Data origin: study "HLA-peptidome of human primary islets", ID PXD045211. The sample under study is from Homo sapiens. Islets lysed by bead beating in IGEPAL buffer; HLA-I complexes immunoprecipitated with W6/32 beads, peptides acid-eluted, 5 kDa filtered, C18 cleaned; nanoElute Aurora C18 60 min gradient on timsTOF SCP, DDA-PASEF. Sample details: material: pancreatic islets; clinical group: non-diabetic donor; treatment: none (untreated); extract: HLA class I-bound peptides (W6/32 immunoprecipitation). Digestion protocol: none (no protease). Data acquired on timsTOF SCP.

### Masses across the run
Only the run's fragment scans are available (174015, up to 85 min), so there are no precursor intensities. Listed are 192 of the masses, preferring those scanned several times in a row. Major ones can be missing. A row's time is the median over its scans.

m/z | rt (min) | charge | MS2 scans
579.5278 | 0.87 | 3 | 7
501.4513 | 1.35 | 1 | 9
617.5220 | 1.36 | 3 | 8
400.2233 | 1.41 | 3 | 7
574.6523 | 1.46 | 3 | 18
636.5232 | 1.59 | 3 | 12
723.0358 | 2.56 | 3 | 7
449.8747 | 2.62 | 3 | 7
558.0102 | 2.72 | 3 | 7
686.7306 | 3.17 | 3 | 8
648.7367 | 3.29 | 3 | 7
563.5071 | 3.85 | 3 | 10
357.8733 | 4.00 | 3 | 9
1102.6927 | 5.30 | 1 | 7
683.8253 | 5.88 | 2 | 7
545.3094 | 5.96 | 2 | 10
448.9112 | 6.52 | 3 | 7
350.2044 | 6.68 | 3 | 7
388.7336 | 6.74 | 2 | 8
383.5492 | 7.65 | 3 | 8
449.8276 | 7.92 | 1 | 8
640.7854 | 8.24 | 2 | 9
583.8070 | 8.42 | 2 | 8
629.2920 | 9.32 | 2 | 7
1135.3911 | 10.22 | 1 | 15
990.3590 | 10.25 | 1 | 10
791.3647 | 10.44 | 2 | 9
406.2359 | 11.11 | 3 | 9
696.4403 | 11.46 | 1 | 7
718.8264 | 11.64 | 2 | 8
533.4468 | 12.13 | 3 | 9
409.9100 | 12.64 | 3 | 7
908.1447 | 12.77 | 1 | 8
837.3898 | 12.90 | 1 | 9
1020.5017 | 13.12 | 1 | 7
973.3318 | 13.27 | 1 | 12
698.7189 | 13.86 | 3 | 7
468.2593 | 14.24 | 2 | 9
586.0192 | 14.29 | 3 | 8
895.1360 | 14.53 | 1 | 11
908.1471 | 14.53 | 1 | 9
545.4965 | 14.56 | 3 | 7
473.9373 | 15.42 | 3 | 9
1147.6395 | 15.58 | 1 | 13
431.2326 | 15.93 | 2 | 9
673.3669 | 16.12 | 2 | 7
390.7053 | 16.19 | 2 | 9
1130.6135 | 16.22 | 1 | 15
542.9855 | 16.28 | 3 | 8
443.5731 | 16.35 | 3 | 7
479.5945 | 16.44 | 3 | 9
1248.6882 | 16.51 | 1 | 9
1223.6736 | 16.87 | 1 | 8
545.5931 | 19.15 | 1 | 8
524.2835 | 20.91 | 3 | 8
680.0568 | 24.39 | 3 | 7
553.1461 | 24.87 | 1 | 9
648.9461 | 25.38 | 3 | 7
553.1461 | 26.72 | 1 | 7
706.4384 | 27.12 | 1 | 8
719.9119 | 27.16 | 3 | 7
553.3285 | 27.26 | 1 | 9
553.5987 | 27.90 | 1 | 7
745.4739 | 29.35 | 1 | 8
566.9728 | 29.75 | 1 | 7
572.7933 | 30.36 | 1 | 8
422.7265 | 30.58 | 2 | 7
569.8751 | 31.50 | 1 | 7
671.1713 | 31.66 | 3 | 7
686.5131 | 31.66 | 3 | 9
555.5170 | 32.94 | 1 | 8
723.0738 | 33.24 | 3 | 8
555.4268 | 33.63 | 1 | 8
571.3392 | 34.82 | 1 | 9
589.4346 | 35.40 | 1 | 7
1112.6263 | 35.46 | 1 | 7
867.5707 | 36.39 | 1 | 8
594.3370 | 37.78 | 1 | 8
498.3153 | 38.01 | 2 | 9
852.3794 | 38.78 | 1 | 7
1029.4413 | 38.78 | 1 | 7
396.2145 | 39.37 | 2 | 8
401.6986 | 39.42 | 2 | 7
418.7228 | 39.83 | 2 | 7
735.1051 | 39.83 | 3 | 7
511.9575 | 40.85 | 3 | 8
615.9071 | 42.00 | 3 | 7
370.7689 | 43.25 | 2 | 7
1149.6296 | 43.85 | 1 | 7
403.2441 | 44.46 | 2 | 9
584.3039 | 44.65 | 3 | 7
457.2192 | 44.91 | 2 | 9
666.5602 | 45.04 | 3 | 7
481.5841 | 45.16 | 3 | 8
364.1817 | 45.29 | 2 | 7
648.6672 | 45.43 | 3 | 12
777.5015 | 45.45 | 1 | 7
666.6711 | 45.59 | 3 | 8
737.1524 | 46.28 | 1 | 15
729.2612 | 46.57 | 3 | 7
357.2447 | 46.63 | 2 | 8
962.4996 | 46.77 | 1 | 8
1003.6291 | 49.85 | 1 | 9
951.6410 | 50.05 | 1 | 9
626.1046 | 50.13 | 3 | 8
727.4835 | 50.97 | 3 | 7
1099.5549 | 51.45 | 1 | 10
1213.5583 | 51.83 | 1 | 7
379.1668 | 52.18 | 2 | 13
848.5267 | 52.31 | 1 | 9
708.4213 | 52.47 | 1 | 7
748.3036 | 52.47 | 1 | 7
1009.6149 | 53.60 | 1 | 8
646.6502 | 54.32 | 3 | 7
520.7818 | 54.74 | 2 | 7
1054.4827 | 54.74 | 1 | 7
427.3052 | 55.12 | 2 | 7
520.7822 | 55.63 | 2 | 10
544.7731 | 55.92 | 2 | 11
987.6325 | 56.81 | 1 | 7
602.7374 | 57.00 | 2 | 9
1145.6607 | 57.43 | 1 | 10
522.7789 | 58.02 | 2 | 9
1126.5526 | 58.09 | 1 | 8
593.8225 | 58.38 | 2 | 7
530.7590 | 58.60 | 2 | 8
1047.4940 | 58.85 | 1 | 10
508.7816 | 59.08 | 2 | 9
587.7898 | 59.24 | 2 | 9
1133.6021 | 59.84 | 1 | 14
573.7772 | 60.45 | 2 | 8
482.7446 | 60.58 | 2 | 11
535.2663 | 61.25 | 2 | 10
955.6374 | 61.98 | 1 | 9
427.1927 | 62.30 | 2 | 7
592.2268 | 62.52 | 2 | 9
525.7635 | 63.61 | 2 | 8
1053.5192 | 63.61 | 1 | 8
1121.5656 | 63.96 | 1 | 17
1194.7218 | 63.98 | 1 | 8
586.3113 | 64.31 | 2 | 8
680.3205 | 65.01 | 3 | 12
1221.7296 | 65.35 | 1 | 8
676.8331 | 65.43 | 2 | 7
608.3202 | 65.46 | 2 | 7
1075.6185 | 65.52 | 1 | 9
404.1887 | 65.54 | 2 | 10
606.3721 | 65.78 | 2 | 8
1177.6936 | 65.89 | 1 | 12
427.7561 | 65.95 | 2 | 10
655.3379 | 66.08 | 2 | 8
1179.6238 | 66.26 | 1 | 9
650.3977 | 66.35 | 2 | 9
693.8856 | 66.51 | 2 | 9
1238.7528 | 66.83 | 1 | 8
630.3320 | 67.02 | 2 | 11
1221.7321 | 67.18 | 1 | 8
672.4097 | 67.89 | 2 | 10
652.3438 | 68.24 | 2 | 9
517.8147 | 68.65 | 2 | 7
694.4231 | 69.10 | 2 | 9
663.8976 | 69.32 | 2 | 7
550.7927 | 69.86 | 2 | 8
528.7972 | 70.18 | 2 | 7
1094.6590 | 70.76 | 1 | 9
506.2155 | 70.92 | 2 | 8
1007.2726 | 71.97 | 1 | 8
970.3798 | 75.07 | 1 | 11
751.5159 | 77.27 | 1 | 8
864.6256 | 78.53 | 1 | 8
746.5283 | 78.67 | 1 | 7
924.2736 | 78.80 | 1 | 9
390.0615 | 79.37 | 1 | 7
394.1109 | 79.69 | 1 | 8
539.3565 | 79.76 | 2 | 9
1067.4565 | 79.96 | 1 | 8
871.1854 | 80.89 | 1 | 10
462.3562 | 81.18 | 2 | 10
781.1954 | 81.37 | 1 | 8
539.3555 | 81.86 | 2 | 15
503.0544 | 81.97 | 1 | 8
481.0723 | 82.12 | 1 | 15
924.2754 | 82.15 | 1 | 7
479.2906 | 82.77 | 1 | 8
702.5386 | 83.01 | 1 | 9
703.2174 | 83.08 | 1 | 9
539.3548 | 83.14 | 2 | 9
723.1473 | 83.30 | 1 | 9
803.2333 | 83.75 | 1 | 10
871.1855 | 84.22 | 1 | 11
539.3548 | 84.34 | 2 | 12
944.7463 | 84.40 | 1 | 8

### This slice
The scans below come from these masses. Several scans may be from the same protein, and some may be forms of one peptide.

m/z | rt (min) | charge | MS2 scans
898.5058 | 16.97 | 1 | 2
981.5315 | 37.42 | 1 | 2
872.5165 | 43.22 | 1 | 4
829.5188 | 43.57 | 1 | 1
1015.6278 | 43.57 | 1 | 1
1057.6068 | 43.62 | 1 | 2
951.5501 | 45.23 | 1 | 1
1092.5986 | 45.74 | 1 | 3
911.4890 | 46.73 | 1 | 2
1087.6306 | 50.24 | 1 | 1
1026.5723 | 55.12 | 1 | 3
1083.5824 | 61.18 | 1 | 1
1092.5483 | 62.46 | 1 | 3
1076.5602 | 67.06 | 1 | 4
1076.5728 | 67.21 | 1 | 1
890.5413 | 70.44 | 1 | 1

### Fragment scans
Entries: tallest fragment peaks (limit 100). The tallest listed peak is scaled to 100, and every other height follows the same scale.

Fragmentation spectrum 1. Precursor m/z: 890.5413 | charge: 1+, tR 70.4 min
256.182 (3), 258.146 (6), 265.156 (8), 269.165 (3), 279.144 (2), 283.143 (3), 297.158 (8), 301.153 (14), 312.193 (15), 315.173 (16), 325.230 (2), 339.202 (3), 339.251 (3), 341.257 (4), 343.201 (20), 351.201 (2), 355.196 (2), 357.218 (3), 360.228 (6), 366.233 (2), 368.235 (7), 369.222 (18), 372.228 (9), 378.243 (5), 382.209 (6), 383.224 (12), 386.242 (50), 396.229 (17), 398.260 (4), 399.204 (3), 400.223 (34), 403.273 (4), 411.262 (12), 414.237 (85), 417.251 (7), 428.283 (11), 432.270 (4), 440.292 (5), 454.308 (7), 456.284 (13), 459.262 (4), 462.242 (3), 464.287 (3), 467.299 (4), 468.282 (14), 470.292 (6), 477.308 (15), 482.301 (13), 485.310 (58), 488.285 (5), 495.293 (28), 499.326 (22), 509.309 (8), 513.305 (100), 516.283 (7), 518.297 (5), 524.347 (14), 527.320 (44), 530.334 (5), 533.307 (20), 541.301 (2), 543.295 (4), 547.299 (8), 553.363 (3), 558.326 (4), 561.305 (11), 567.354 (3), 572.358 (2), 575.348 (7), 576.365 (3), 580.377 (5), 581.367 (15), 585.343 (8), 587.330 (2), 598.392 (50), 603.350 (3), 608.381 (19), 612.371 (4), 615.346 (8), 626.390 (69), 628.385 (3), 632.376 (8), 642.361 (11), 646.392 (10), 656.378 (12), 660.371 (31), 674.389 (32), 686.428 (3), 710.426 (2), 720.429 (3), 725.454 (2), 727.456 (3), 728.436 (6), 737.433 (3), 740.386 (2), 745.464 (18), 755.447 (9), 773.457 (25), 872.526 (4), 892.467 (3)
Peptide candidates:
  GLSGVVLFV	0.98
Ions assigned:
258.146: b(3)
265.156: y(2)
297.158: b(4)-H2O
315.173: b(4)
343.201: internal-SGVV
357.218: internal-LSGV
360.228: y(3)-H2O
378.243: y(3)
386.242: a(5)
396.229: b(5)-H2O
414.237: b(5)
477.308: y(4)
485.310: a(6)
495.293: b(6)-H2O
513.305: b(6)
598.392: a(7)
608.381: b(7)-H2O
626.390: b(7)
720.429: y(7)
745.464: a(8)
755.447: b(8)-H2O
773.457: b(8)
872.526: prec-H2O

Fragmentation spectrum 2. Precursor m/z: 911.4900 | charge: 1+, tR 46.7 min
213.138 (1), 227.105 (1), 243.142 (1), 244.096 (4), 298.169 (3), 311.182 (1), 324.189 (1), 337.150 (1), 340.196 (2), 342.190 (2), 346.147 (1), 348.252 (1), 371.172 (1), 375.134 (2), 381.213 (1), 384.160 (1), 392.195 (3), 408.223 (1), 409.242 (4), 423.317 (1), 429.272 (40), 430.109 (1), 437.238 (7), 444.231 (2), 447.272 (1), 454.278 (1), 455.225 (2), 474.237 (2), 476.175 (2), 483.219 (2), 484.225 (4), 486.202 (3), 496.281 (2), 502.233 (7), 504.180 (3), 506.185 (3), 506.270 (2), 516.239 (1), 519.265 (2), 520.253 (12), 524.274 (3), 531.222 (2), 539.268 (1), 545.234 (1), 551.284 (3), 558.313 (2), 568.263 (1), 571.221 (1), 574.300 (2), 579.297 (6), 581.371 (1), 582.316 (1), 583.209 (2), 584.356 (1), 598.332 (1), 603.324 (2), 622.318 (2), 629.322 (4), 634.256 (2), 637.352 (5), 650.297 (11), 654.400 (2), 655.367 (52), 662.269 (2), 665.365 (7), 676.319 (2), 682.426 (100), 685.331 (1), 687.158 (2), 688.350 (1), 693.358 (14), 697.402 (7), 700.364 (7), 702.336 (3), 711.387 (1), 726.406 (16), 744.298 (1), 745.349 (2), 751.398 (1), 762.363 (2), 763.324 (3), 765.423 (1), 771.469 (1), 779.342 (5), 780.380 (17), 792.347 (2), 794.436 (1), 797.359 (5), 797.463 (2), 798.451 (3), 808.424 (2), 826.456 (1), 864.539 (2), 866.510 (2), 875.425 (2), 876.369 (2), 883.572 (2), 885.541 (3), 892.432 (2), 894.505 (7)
Peptide candidates:
  GQAPEPLSL	0.99
Ions assigned:
337.150: b(4)-NH3
429.272: y(4)
437.238: internal-PEPL
455.225: a(5)
483.219: b(5)
524.274: internal-PEPLS
558.313: y(5)
637.352: y(6)-H2O
655.367: y(6)
665.365: a(7)
693.358: b(7)
726.406: y(7)
780.380: b(8)

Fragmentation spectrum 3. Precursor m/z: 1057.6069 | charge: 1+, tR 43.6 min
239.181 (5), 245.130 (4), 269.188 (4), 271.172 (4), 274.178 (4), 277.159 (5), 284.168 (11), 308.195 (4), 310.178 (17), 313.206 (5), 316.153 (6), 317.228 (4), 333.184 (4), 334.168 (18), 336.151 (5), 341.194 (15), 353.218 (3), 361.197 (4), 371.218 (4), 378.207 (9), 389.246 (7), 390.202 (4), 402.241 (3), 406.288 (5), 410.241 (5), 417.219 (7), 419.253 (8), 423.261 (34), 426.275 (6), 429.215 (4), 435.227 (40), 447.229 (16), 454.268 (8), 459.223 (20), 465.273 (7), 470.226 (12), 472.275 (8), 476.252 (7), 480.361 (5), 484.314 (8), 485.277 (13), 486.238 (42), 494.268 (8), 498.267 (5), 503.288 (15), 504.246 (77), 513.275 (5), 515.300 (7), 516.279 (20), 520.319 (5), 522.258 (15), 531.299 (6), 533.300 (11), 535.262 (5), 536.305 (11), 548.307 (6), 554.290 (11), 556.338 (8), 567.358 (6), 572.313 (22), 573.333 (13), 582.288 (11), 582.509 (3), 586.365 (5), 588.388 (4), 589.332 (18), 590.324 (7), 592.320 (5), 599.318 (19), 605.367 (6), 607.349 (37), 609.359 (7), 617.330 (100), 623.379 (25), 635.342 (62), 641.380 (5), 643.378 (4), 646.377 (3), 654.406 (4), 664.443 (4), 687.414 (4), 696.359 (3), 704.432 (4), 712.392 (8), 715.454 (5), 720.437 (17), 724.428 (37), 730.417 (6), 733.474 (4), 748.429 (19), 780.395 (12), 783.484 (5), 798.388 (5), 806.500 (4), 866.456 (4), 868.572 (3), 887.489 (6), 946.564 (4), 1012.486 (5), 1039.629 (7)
Peptide candidates:
  GLYTSLIYK	0.99
Ions assigned:
277.159: internal-LY
310.178: y(2)
378.207: internal-LYT
417.219: b(4)-H2O
423.261: y(3)
435.227: b(4)
494.268: a(5)
504.246: b(5)-H2O
522.258: b(5)
605.367: y(5)-H2O
607.349: a(6)
617.330: b(6)-H2O
623.379: y(5)
635.342: b(6)
720.437: a(7)
724.428: y(6)
730.417: b(7)-H2O
748.429: b(7)
887.489: y(7)

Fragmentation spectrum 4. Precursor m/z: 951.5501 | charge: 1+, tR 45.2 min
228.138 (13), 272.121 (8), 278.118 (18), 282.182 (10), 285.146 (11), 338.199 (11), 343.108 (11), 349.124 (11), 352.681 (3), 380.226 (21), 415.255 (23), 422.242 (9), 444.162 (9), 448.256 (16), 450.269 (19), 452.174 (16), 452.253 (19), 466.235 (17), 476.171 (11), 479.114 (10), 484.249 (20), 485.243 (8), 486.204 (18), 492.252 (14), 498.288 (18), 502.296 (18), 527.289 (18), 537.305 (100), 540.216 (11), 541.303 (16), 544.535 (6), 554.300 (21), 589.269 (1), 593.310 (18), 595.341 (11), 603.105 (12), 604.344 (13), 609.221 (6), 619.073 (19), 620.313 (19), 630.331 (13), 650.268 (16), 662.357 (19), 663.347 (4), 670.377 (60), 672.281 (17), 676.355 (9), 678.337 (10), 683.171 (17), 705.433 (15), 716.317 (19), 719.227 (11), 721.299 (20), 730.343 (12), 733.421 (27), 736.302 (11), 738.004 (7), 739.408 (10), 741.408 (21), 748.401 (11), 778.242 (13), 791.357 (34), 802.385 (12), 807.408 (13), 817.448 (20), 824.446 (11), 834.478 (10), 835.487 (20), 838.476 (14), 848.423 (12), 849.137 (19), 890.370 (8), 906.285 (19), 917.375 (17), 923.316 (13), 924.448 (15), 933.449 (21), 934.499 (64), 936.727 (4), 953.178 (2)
Peptide candidates:
  LPAPASPVTV	0.99
Ions assigned:
282.182: b(3)
415.255: y(4)
450.269: b(5)
452.253: internal-PASPV
502.296: y(5)
537.305: b(6)
670.377: y(7)
705.433: a(8)
733.421: b(8)
741.408: y(8)
834.478: b(9)
838.476: y(9)
934.499: prec-NH3

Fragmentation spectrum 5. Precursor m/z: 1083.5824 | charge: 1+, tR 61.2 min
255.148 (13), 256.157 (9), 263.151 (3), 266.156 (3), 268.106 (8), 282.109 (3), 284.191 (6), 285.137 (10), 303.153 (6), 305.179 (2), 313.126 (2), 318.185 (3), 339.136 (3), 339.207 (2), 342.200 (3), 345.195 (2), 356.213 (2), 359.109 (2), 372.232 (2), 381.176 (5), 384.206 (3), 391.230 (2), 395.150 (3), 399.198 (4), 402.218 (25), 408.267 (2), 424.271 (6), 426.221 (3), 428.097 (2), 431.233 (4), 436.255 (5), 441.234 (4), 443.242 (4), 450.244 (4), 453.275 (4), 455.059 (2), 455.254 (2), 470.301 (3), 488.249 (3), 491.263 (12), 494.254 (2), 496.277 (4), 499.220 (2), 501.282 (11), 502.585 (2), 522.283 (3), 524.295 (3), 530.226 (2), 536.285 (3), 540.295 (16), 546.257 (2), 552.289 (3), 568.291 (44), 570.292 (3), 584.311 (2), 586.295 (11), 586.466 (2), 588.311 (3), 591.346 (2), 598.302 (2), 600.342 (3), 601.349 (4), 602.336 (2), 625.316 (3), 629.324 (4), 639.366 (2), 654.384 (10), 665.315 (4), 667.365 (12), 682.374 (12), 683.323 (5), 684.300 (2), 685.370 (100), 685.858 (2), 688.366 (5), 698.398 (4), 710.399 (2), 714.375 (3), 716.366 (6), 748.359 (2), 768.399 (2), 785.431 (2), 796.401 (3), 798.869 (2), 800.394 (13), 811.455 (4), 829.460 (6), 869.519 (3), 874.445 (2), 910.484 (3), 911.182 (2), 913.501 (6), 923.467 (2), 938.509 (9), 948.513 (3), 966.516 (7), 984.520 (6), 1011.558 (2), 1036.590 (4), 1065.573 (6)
Peptide candidates:
  GLLDPSVFHV	0.99
Ions assigned:
255.148: y(2)
284.191: b(3)
285.137: internal-FH
342.200: internal-LLD
384.206: y(3)-H2O
402.218: y(3)
431.233: internal-PSVF
496.277: b(5)
501.282: y(4)
568.291: internal-PSVFH
570.292: y(5)-H2O
588.311: y(5)
654.384: a(7)
667.365: y(6)-H2O
682.374: b(7)
685.370: y(6)
800.394: y(7)
811.455: b(8)-H2O
829.460: b(8)
913.501: y(8)
938.509: a(9)
948.513: b(9)-H2O
966.516: b(9)
1065.573: prec-H2O

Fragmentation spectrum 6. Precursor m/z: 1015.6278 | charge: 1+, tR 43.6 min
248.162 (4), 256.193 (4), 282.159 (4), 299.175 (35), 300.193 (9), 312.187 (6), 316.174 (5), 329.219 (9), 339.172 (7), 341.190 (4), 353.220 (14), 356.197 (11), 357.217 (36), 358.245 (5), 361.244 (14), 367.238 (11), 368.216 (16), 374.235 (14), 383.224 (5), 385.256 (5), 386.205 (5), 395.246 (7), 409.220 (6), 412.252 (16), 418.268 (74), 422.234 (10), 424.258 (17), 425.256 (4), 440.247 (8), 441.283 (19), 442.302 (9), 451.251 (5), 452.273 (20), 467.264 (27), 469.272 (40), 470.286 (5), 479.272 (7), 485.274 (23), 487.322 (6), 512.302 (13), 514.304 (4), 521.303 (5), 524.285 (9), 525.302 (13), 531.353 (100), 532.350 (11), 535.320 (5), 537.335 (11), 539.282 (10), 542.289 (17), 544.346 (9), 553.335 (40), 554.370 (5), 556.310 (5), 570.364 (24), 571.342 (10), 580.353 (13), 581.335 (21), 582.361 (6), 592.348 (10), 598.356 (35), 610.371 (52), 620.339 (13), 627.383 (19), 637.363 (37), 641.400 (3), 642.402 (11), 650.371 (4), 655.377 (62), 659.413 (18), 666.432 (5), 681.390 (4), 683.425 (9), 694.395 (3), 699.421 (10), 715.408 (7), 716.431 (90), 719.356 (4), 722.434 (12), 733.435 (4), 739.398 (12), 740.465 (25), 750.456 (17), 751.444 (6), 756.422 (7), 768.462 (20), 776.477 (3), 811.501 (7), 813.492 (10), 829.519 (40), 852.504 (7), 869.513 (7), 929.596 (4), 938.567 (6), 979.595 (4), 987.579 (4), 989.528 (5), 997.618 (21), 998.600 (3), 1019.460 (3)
Peptide candidates:
  SVLGQLGITK	0.99
Ions assigned:
248.162: y(2)
299.175: internal-LGQ
300.193: b(3)
329.219: a(4)
356.197: internal-GQLG
357.217: b(4)
361.244: y(3)
412.252: internal-LGQL
418.268: y(4)
467.264: b(5)-H2O
485.274: b(5)
531.353: y(5)
532.350: y(5) isotope
570.364: a(6)
580.353: b(6)-H2O
581.335: b(6)-NH3
598.356: b(6)
627.383: a(7)
637.363: b(7)-H2O
641.400: y(6)-H2O
655.377: b(7)
659.413: y(6)
716.431: y(7)
740.465: a(8)
750.456: b(8)-H2O
751.444: b(8)-NH3
768.462: b(8)
811.501: y(8)-H2O
829.519: y(8)
869.513: b(9)
997.618: prec-H2O
998.600: prec-NH3

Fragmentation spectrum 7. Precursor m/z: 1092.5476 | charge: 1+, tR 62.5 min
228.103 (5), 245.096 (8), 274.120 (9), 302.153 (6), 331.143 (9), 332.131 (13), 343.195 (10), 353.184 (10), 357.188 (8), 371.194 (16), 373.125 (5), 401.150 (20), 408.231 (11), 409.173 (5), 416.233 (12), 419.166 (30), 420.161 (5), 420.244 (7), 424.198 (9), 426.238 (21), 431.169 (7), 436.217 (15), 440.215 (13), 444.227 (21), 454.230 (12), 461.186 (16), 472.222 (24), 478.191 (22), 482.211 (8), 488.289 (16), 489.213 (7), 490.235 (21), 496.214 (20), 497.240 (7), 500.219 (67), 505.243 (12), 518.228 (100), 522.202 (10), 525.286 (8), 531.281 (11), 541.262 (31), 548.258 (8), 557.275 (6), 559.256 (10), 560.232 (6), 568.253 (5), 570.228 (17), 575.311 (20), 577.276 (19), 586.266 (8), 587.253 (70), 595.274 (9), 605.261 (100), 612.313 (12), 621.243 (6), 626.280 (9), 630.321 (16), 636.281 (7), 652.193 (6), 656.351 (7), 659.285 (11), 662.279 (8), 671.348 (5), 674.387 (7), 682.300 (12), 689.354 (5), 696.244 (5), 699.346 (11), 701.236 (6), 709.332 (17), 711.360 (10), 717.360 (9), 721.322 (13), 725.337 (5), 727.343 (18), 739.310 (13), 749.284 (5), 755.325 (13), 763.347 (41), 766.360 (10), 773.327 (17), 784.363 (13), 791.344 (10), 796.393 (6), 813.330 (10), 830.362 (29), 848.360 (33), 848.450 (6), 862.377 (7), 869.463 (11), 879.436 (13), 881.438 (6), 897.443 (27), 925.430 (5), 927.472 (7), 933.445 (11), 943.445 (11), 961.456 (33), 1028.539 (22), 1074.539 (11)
Peptide candidates:
  M[Oxidation]PSSVSWGIL	0.99
Ions assigned:
245.096: b(2)
331.143: internal-SWG
332.131: b(3)
357.188: internal-WGI
371.194: internal-PSSV
419.166: b(4)
444.227: internal-SWGI
454.230: b(5)-CH4SO
488.289: y(4)
490.235: a(5)
500.219: b(5)-H2O
518.228: b(5)
541.262: b(6)-CH4SO
575.311: y(5)
587.253: b(6)-H2O
605.261: b(6)
674.387: y(6)
727.343: b(7)-CH4SO
763.347: a(7)
773.327: b(7)-H2O
784.363: b(8)-CH4SO
791.344: b(7)
830.362: b(8)-H2O
848.360: b(8)
848.450: y(8)
897.443: b(9)-CH4SO
933.445: a(9)
943.445: b(9)-H2O
961.456: b(9)
1028.539: prec-CH4SO
1074.539: prec-H2O

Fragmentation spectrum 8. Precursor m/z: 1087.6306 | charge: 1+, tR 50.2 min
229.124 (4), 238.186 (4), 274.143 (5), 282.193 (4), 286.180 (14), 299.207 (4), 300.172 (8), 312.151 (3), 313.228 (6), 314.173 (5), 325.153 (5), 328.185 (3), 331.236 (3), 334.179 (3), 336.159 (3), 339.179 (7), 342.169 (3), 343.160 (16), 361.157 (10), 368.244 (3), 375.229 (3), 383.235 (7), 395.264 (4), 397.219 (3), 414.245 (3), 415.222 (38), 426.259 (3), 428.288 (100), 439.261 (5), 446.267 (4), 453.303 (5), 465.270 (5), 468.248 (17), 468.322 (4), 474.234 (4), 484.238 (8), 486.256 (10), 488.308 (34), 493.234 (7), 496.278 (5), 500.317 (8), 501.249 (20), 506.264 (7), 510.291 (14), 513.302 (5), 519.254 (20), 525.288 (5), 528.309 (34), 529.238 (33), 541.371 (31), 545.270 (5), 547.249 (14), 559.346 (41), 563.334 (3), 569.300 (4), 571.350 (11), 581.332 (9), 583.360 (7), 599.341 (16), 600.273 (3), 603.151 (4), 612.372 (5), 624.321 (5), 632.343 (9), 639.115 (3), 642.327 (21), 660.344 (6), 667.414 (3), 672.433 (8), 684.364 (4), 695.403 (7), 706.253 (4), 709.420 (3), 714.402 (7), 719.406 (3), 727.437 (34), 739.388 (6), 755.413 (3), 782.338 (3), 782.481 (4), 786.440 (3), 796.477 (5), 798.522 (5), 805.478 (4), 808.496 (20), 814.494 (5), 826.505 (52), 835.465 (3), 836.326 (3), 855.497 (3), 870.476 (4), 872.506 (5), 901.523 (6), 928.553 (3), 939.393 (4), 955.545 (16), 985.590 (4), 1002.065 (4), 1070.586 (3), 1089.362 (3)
Peptide candidates:
  SVSSWLPLAK	0.99
Ions assigned:
274.143: b(3)
313.228: y(3)-H2O
331.236: y(3)
361.157: internal-SSW
395.264: internal-LPLA
397.219: internal-WLP
428.288: y(4)
474.234: internal-SSWL
519.254: a(5)
529.238: b(5)-H2O
541.371: y(5)
547.249: b(5)
632.343: a(6)
642.327: b(6)-H2O
660.344: b(6)
727.437: y(6)
739.388: b(7)-H2O
796.477: y(7)-H2O
814.494: y(7)
870.476: b(8)
901.523: y(8)
1070.586: prec-NH3
Apparently also in the isolation window: TLAEIAKVEL (1+), giving b(3) 286.180, b(4) 415.222, y(4) 488.308, b(5) 528.309, y(5) 559.346, b(6) 599.341, y(6) 672.433, b(8) 826.505, y(8) 872.506, b(9) 955.545, y(9) 985.590

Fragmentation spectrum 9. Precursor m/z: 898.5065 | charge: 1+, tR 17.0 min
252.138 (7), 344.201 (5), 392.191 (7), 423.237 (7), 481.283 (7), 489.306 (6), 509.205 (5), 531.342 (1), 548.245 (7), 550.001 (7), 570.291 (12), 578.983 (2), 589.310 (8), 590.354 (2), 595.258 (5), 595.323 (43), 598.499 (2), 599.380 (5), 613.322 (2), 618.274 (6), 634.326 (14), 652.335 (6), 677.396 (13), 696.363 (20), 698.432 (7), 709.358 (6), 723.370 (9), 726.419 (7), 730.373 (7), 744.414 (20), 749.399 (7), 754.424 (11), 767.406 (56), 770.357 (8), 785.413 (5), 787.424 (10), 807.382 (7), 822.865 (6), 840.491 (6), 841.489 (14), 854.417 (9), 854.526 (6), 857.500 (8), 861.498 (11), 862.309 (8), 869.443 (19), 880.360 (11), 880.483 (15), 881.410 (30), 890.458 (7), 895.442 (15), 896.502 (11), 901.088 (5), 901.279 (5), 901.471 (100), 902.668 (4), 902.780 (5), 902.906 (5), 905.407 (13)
Peptide candidates:
  GPPGTGKTAL	0.99
Ions assigned:
252.138: b(3)
392.191: b(5)-H2O
489.306: y(5)
590.354: y(6)
595.323: b(7)
696.363: b(8)
726.419: y(8)-H2O
744.414: y(8)
749.399: b(9)-H2O
767.406: b(9)
841.489: y(9)
880.483: prec-H2O

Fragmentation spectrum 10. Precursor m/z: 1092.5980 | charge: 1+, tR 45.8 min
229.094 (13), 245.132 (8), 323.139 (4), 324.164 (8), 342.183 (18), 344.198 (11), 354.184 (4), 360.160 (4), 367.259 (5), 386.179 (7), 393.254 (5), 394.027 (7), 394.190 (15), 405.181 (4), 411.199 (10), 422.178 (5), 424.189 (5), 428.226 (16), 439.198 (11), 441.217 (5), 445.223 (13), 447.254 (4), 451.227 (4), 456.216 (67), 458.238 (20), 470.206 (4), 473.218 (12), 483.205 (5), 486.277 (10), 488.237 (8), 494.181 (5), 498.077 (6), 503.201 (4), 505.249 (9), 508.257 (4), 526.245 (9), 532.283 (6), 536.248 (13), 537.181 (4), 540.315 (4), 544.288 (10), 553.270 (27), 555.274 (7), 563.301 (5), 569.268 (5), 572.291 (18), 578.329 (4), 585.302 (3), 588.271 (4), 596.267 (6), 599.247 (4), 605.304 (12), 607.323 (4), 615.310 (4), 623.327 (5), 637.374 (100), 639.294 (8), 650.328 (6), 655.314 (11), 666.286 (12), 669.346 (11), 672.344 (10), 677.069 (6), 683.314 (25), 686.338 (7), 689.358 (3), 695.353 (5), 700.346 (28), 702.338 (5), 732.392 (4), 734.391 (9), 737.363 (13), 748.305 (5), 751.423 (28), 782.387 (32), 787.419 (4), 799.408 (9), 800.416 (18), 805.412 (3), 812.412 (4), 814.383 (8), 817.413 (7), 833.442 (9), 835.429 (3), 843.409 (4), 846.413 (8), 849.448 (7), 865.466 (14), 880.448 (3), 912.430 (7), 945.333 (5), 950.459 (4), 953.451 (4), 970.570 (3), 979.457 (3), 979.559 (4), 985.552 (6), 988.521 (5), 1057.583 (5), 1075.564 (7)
Peptide candidates:
  NINNPFVFK	0.99
Ions assigned:
229.094: internal-NN
245.132: internal-PF
342.183: b(3)
344.198: internal-PFV
393.254: y(3)
428.226: a(4)
439.198: b(4)-NH3
456.216: b(4)
458.238: internal-NPFV
473.218: internal-NNPF
536.248: b(5)-NH3
540.315: y(4)
553.270: b(5)
637.374: y(5)
672.344: a(6)
683.314: b(6)-NH3
700.346: b(6)
734.391: y(6)-NH3
751.423: y(6)
782.387: b(7)-NH3
799.408: b(7)
865.466: y(7)
1075.564: prec-NH3

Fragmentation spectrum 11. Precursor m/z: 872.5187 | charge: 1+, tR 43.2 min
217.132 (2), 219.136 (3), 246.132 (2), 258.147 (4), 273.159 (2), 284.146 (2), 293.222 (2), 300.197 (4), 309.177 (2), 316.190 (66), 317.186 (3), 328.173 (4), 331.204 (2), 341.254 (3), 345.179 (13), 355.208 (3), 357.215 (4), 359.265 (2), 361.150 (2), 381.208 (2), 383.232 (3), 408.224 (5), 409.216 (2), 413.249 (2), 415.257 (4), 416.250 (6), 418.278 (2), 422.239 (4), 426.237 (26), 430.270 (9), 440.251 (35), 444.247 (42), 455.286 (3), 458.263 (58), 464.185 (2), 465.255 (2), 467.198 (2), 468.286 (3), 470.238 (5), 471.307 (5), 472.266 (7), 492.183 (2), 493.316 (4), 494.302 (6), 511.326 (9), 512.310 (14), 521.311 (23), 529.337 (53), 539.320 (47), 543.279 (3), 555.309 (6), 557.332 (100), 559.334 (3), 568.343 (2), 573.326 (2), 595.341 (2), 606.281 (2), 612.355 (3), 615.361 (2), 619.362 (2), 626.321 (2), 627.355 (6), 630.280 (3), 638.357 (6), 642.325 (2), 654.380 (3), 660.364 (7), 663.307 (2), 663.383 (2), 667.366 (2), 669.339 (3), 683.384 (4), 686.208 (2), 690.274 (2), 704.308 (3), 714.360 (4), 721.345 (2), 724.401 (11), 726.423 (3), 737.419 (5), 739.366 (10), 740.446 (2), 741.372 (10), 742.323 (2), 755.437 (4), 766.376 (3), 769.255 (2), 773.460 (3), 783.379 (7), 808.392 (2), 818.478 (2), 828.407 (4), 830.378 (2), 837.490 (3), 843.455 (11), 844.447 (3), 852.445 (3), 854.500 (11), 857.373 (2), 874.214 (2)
Peptide candidates:
  VLSTGVPTV	0.99
Ions assigned:
219.136: y(2)
258.147: internal-TGV
300.197: b(3)
316.190: y(3)
345.179: internal-STGV
383.232: b(4)-H2O
415.257: y(4)
430.270: a(5)
440.251: b(5)-H2O
458.263: b(5)
529.337: a(6)
539.320: b(6)-H2O
555.309: y(6)-H2O
557.332: b(6)
573.326: y(6)
654.380: b(7)
660.364: y(7)
737.419: b(8)-H2O
755.437: b(8)
773.460: y(8)
854.500: prec-H2O

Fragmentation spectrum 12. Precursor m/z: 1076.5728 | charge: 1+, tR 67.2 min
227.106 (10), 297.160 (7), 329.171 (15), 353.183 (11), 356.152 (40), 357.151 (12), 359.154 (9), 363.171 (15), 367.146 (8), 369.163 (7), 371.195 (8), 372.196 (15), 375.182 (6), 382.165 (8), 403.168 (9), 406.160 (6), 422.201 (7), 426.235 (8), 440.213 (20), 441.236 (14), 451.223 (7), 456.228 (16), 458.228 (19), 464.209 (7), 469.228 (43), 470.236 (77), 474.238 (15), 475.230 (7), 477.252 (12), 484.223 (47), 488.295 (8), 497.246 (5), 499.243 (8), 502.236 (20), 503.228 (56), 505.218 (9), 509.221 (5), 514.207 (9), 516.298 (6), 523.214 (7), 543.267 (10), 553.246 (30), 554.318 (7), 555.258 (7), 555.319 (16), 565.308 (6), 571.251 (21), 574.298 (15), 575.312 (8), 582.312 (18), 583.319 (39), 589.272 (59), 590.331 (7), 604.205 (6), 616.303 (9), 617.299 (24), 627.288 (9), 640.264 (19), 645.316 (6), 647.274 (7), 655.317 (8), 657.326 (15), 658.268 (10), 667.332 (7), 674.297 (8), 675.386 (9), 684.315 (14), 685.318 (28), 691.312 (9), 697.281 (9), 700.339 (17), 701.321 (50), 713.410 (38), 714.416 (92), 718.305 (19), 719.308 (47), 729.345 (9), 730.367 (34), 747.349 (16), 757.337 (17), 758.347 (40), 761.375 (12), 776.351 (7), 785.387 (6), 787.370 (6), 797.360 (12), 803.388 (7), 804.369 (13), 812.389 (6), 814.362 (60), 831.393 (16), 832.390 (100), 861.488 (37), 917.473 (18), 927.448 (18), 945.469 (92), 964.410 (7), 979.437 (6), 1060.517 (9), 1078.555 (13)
Against scan 7, the neutral mass is about 15.97 Da lighter. Recurring here: that scan's y(4) and y(5). Moved by the same mass: that scan's b(6) to 589.272, b(8) to 832.390, b(9) to 945.469.
Peptide candidates:
  MPSSVSWGIL	0.90
Ions assigned:
371.195: internal-PSSV
403.168: b(4)
458.228: internal-PSSVS
474.238: a(5)
484.223: b(5)-H2O
488.295: y(4)
502.236: b(5)
571.251: b(6)-H2O
575.312: y(5)
589.272: b(6)
757.337: b(7)-H2O
804.369: a(8)
814.362: b(8)-H2O
832.390: b(8)
917.473: a(9)
927.448: b(9)-H2O
945.469: b(9)
Apparently also in the isolation window: SQFPEEILL (1+), giving b(3) 363.171, y(6) 713.410, b(6) 718.305, b(7) 831.393

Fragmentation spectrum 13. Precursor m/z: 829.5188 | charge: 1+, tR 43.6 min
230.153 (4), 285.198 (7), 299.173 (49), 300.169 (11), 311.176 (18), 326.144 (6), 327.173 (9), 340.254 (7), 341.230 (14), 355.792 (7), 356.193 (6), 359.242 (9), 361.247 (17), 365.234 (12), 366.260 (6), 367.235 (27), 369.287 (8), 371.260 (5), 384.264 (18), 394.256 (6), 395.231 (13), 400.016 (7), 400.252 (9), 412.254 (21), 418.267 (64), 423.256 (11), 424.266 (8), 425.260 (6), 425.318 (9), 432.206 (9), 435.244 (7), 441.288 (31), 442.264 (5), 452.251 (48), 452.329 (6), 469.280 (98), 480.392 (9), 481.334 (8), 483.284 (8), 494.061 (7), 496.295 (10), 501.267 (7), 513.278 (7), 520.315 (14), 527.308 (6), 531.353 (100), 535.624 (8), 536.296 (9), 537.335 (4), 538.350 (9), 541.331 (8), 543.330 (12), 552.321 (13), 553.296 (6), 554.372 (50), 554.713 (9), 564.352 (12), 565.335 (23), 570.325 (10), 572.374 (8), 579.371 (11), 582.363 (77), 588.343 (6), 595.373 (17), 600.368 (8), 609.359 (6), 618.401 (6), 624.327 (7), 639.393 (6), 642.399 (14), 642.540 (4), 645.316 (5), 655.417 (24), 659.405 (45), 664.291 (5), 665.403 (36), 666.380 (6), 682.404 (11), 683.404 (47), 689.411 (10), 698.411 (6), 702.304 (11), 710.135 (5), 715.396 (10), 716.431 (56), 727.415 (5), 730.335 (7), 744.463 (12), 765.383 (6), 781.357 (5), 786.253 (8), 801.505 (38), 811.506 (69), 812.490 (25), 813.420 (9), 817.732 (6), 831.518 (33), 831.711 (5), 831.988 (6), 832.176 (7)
Relative to scan 6, the neutral mass is about 186.11 Da lighter. The peaks in common include that scan's y(3), y(4), y(5), y(6) and y(7). Moved by the same mass: that scan's b(5) to 299.173 (b(3) here), b(6) to 412.254 (b(4) here), b(7) to 469.280 (b(5) here), b(8) to 582.363 (b(6) here), b(9) to 683.404 (b(7) here).
Peptide candidates:
  LGQLGITK	0.99
Ions assigned:
230.153: y(2)-H2O
299.173: b(3)
356.193: internal-GQLG
361.247: y(3)
384.264: a(4)
395.231: b(4)-NH3
400.252: y(4)-H2O
412.254: b(4)
418.267: y(4)
441.288: a(5)
452.251: b(5)-NH3
469.280: b(5)
531.353: y(5)
554.372: a(6)
564.352: b(6)-H2O
565.335: b(6)-NH3
582.363: b(6)
655.417: a(7)
659.405: y(6)
665.403: b(7)-H2O
666.380: b(7)-NH3
683.404: b(7)
698.411: y(7)-H2O
716.431: y(7)
811.506: prec-H2O
812.490: prec-NH3

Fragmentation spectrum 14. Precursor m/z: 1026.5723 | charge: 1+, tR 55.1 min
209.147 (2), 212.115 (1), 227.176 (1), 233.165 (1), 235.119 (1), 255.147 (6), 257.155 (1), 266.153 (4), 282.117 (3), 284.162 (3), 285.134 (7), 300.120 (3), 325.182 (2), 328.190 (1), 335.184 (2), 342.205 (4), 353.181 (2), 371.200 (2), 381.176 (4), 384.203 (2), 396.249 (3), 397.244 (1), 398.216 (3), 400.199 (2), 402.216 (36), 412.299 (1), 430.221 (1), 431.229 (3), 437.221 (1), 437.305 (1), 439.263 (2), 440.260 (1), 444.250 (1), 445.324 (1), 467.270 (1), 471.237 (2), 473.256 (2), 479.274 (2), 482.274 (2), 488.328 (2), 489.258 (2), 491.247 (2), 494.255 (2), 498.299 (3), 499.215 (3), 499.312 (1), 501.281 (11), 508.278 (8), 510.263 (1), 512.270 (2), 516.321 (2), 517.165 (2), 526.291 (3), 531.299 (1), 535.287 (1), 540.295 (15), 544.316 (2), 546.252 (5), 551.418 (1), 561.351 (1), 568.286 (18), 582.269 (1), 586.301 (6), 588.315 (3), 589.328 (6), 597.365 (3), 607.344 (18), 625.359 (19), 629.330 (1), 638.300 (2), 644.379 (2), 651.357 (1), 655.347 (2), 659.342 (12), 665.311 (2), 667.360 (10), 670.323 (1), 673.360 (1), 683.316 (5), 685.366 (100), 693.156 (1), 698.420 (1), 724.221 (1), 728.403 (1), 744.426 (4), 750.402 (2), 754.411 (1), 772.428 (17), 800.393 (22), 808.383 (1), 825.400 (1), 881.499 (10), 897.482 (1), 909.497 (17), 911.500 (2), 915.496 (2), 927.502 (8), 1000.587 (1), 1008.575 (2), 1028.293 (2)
Relative to scan 5, the neutral mass is about 57.01 Da lighter. Recurring here: that scan's y(2), y(3), y(4), y(5), y(6) and y(7). Shifted by that mass: scan 5's b(3) to 227.176 (b(2) here), b(5) to 439.263 (b(4) here), b(7) to 625.359 (b(6) here), b(9) to 909.497 (b(8) here).
Peptide candidates:
  LLDPSVFHV	0.99
Ions assigned:
227.176: b(2)
255.147: y(2)
266.153: internal-PSV-H2O
284.162: internal-PSV
285.134: internal-FH
300.120: internal-DPS
342.205: b(3)
384.203: y(3)-H2O
402.216: y(3)
431.229: internal-PSVF
439.263: b(4)
440.260: b(4) isotope
471.237: internal-SVFH
498.299: a(5)
501.281: y(4)
508.278: b(5)-H2O
526.291: b(5)
568.286: internal-PSVFH
588.315: y(5)
597.365: a(6)
607.344: b(6)-H2O
625.359: b(6)
667.360: y(6)-H2O
685.366: y(6)
744.426: a(7)
754.411: b(7)-H2O
772.428: b(7)
800.393: y(7)
881.499: a(8)
909.497: b(8)
1008.575: prec-H2O

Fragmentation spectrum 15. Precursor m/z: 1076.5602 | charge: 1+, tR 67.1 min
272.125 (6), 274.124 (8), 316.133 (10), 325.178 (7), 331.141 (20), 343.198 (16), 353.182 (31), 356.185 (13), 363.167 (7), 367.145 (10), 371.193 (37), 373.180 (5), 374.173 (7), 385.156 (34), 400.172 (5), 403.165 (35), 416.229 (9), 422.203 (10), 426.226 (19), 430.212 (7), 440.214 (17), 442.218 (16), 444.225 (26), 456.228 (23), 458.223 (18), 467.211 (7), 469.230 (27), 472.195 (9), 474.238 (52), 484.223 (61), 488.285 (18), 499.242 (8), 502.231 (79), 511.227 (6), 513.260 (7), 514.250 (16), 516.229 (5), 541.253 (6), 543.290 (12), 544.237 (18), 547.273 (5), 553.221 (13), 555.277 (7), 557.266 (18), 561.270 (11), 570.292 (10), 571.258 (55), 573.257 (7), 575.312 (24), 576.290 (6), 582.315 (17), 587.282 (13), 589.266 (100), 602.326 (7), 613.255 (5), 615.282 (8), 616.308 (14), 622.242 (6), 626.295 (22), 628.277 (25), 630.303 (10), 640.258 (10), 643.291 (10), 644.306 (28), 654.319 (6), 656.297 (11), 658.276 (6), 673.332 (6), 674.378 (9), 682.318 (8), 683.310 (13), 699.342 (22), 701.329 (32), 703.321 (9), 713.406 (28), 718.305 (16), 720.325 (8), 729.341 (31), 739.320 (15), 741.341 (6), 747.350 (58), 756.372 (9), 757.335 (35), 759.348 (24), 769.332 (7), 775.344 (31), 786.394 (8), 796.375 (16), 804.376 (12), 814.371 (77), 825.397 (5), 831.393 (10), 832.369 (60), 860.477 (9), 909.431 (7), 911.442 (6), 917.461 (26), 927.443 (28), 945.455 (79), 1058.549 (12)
Same precursor as scan 12 and at about the same time. The peaks in common include that scan's b(4), b(5), b(6), b(9), y(4) and y(5).
Peptide candidates:
  MPSSVSWGIL	0.98
Ions assigned:
272.125: internal-PSS
316.133: b(3)
331.141: internal-SWG
371.193: internal-PSSV
403.165: b(4)
430.212: internal-VSWG
444.225: internal-SWGI
458.223: internal-PSSVS
474.238: a(5)
484.223: b(5)-H2O
488.285: y(4)
502.231: b(5)
561.270: a(6)
571.258: b(6)-H2O
575.312: y(5)
589.266: b(6)
644.306: internal-PSSVSW
674.378: y(6)
747.350: a(7)
757.335: b(7)-H2O
775.344: b(7)
804.376: a(8)
814.371: b(8)-H2O
832.369: b(8)
917.461: a(9)
927.443: b(9)-H2O
945.455: b(9)
1058.549: prec-H2O
Apparently also in the isolation window: SQFPEEILL (1+), giving b(3) 363.167, y(6) 713.406, b(6) 718.305, b(7) 831.393, y(7) 860.477

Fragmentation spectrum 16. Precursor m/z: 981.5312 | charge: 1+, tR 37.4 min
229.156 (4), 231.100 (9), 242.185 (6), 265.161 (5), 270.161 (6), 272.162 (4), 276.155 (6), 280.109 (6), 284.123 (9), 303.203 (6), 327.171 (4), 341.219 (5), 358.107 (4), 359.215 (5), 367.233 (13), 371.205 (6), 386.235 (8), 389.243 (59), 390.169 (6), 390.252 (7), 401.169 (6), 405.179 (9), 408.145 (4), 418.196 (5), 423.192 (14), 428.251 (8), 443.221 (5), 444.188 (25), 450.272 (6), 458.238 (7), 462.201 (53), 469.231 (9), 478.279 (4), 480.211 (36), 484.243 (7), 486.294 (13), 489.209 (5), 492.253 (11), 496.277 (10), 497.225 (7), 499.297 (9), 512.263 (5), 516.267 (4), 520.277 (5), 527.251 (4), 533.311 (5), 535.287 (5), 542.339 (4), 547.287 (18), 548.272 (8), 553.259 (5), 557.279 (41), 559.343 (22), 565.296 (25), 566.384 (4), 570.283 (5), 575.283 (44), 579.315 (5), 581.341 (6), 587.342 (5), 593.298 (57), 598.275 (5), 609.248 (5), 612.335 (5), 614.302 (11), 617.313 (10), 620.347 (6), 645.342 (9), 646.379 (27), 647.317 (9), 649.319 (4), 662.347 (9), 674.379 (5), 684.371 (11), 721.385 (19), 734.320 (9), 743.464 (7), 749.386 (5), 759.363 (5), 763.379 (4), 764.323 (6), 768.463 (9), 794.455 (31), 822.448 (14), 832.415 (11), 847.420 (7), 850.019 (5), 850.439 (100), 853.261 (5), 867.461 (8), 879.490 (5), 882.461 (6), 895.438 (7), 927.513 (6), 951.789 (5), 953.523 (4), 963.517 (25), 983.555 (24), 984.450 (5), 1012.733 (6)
Peptide candidates:
  STFSGIKEL	0.99
Ions assigned:
242.185: internal-IK
389.243: y(3)
390.252: y(3) isotope
405.179: b(4)-H2O
423.192: b(4)
428.251: internal-GIKE
462.201: b(5)-H2O
480.211: b(5)
559.343: y(5)
565.296: a(6)
575.283: b(6)-H2O
593.298: b(6)
646.379: y(6)
721.385: b(7)
822.448: a(8)
832.415: b(8)-H2O
850.439: b(8)
963.517: prec-H2O

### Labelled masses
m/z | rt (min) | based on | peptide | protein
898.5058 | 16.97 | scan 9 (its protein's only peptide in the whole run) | GPPGTGKTAL | RUVBL1 (rests on one peptide)
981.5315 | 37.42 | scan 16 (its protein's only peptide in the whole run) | STFSGIKEL | STAG2 (rests on one peptide)
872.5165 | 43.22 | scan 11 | VLSTGVPTV | GORASP2
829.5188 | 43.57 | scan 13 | LGQLGITK | SERPINA1
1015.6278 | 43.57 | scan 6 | SVLGQLGITK | SERPINA1
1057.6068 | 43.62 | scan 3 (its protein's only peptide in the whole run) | GLYTSLIYK | PLEKHH2 (rests on one peptide)
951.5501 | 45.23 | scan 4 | LPAPASPVTV | CLDN23
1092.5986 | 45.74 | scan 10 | NINNPFVFK | CPSF3
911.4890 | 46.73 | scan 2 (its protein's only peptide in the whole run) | GQAPEPLSL | DMRTC1 (rests on one peptide)
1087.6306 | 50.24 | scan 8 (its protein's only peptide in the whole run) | SVSSWLPLAK | AAGAB (rests on one peptide)
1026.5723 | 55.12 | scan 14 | LLDPSVFHV | NOC4L
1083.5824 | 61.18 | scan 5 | GLLDPSVFHV | NOC4L
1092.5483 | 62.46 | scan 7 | M[Oxidation]PSSVSWGIL | SERPINA1
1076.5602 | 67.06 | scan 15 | MPSSVSWGIL | SERPINA1
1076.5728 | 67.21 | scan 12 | MPSSVSWGIL | SERPINA1
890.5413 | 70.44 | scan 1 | GLSGVVLFV | CLDN23

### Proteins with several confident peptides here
- Scans 1 and 4: 2 peptides of Claudin-23 (CLDN23, Q96B33). These scans cover residues 115-123 and 145-154 of its 292 residues.
- Scans 5 and 14: 2 peptides of Nucleolar complex protein 4 homolog (NOC4L, Q9BVI4). These scans cover residues 332-341 of its 516 residues.
- Scans 6, 7, 12, 13 and 15: 3 peptides of Alpha-1-antitrypsin (SERPINA1, P01009). These scans cover residues 1-10 and 325-334 of its 418 residues.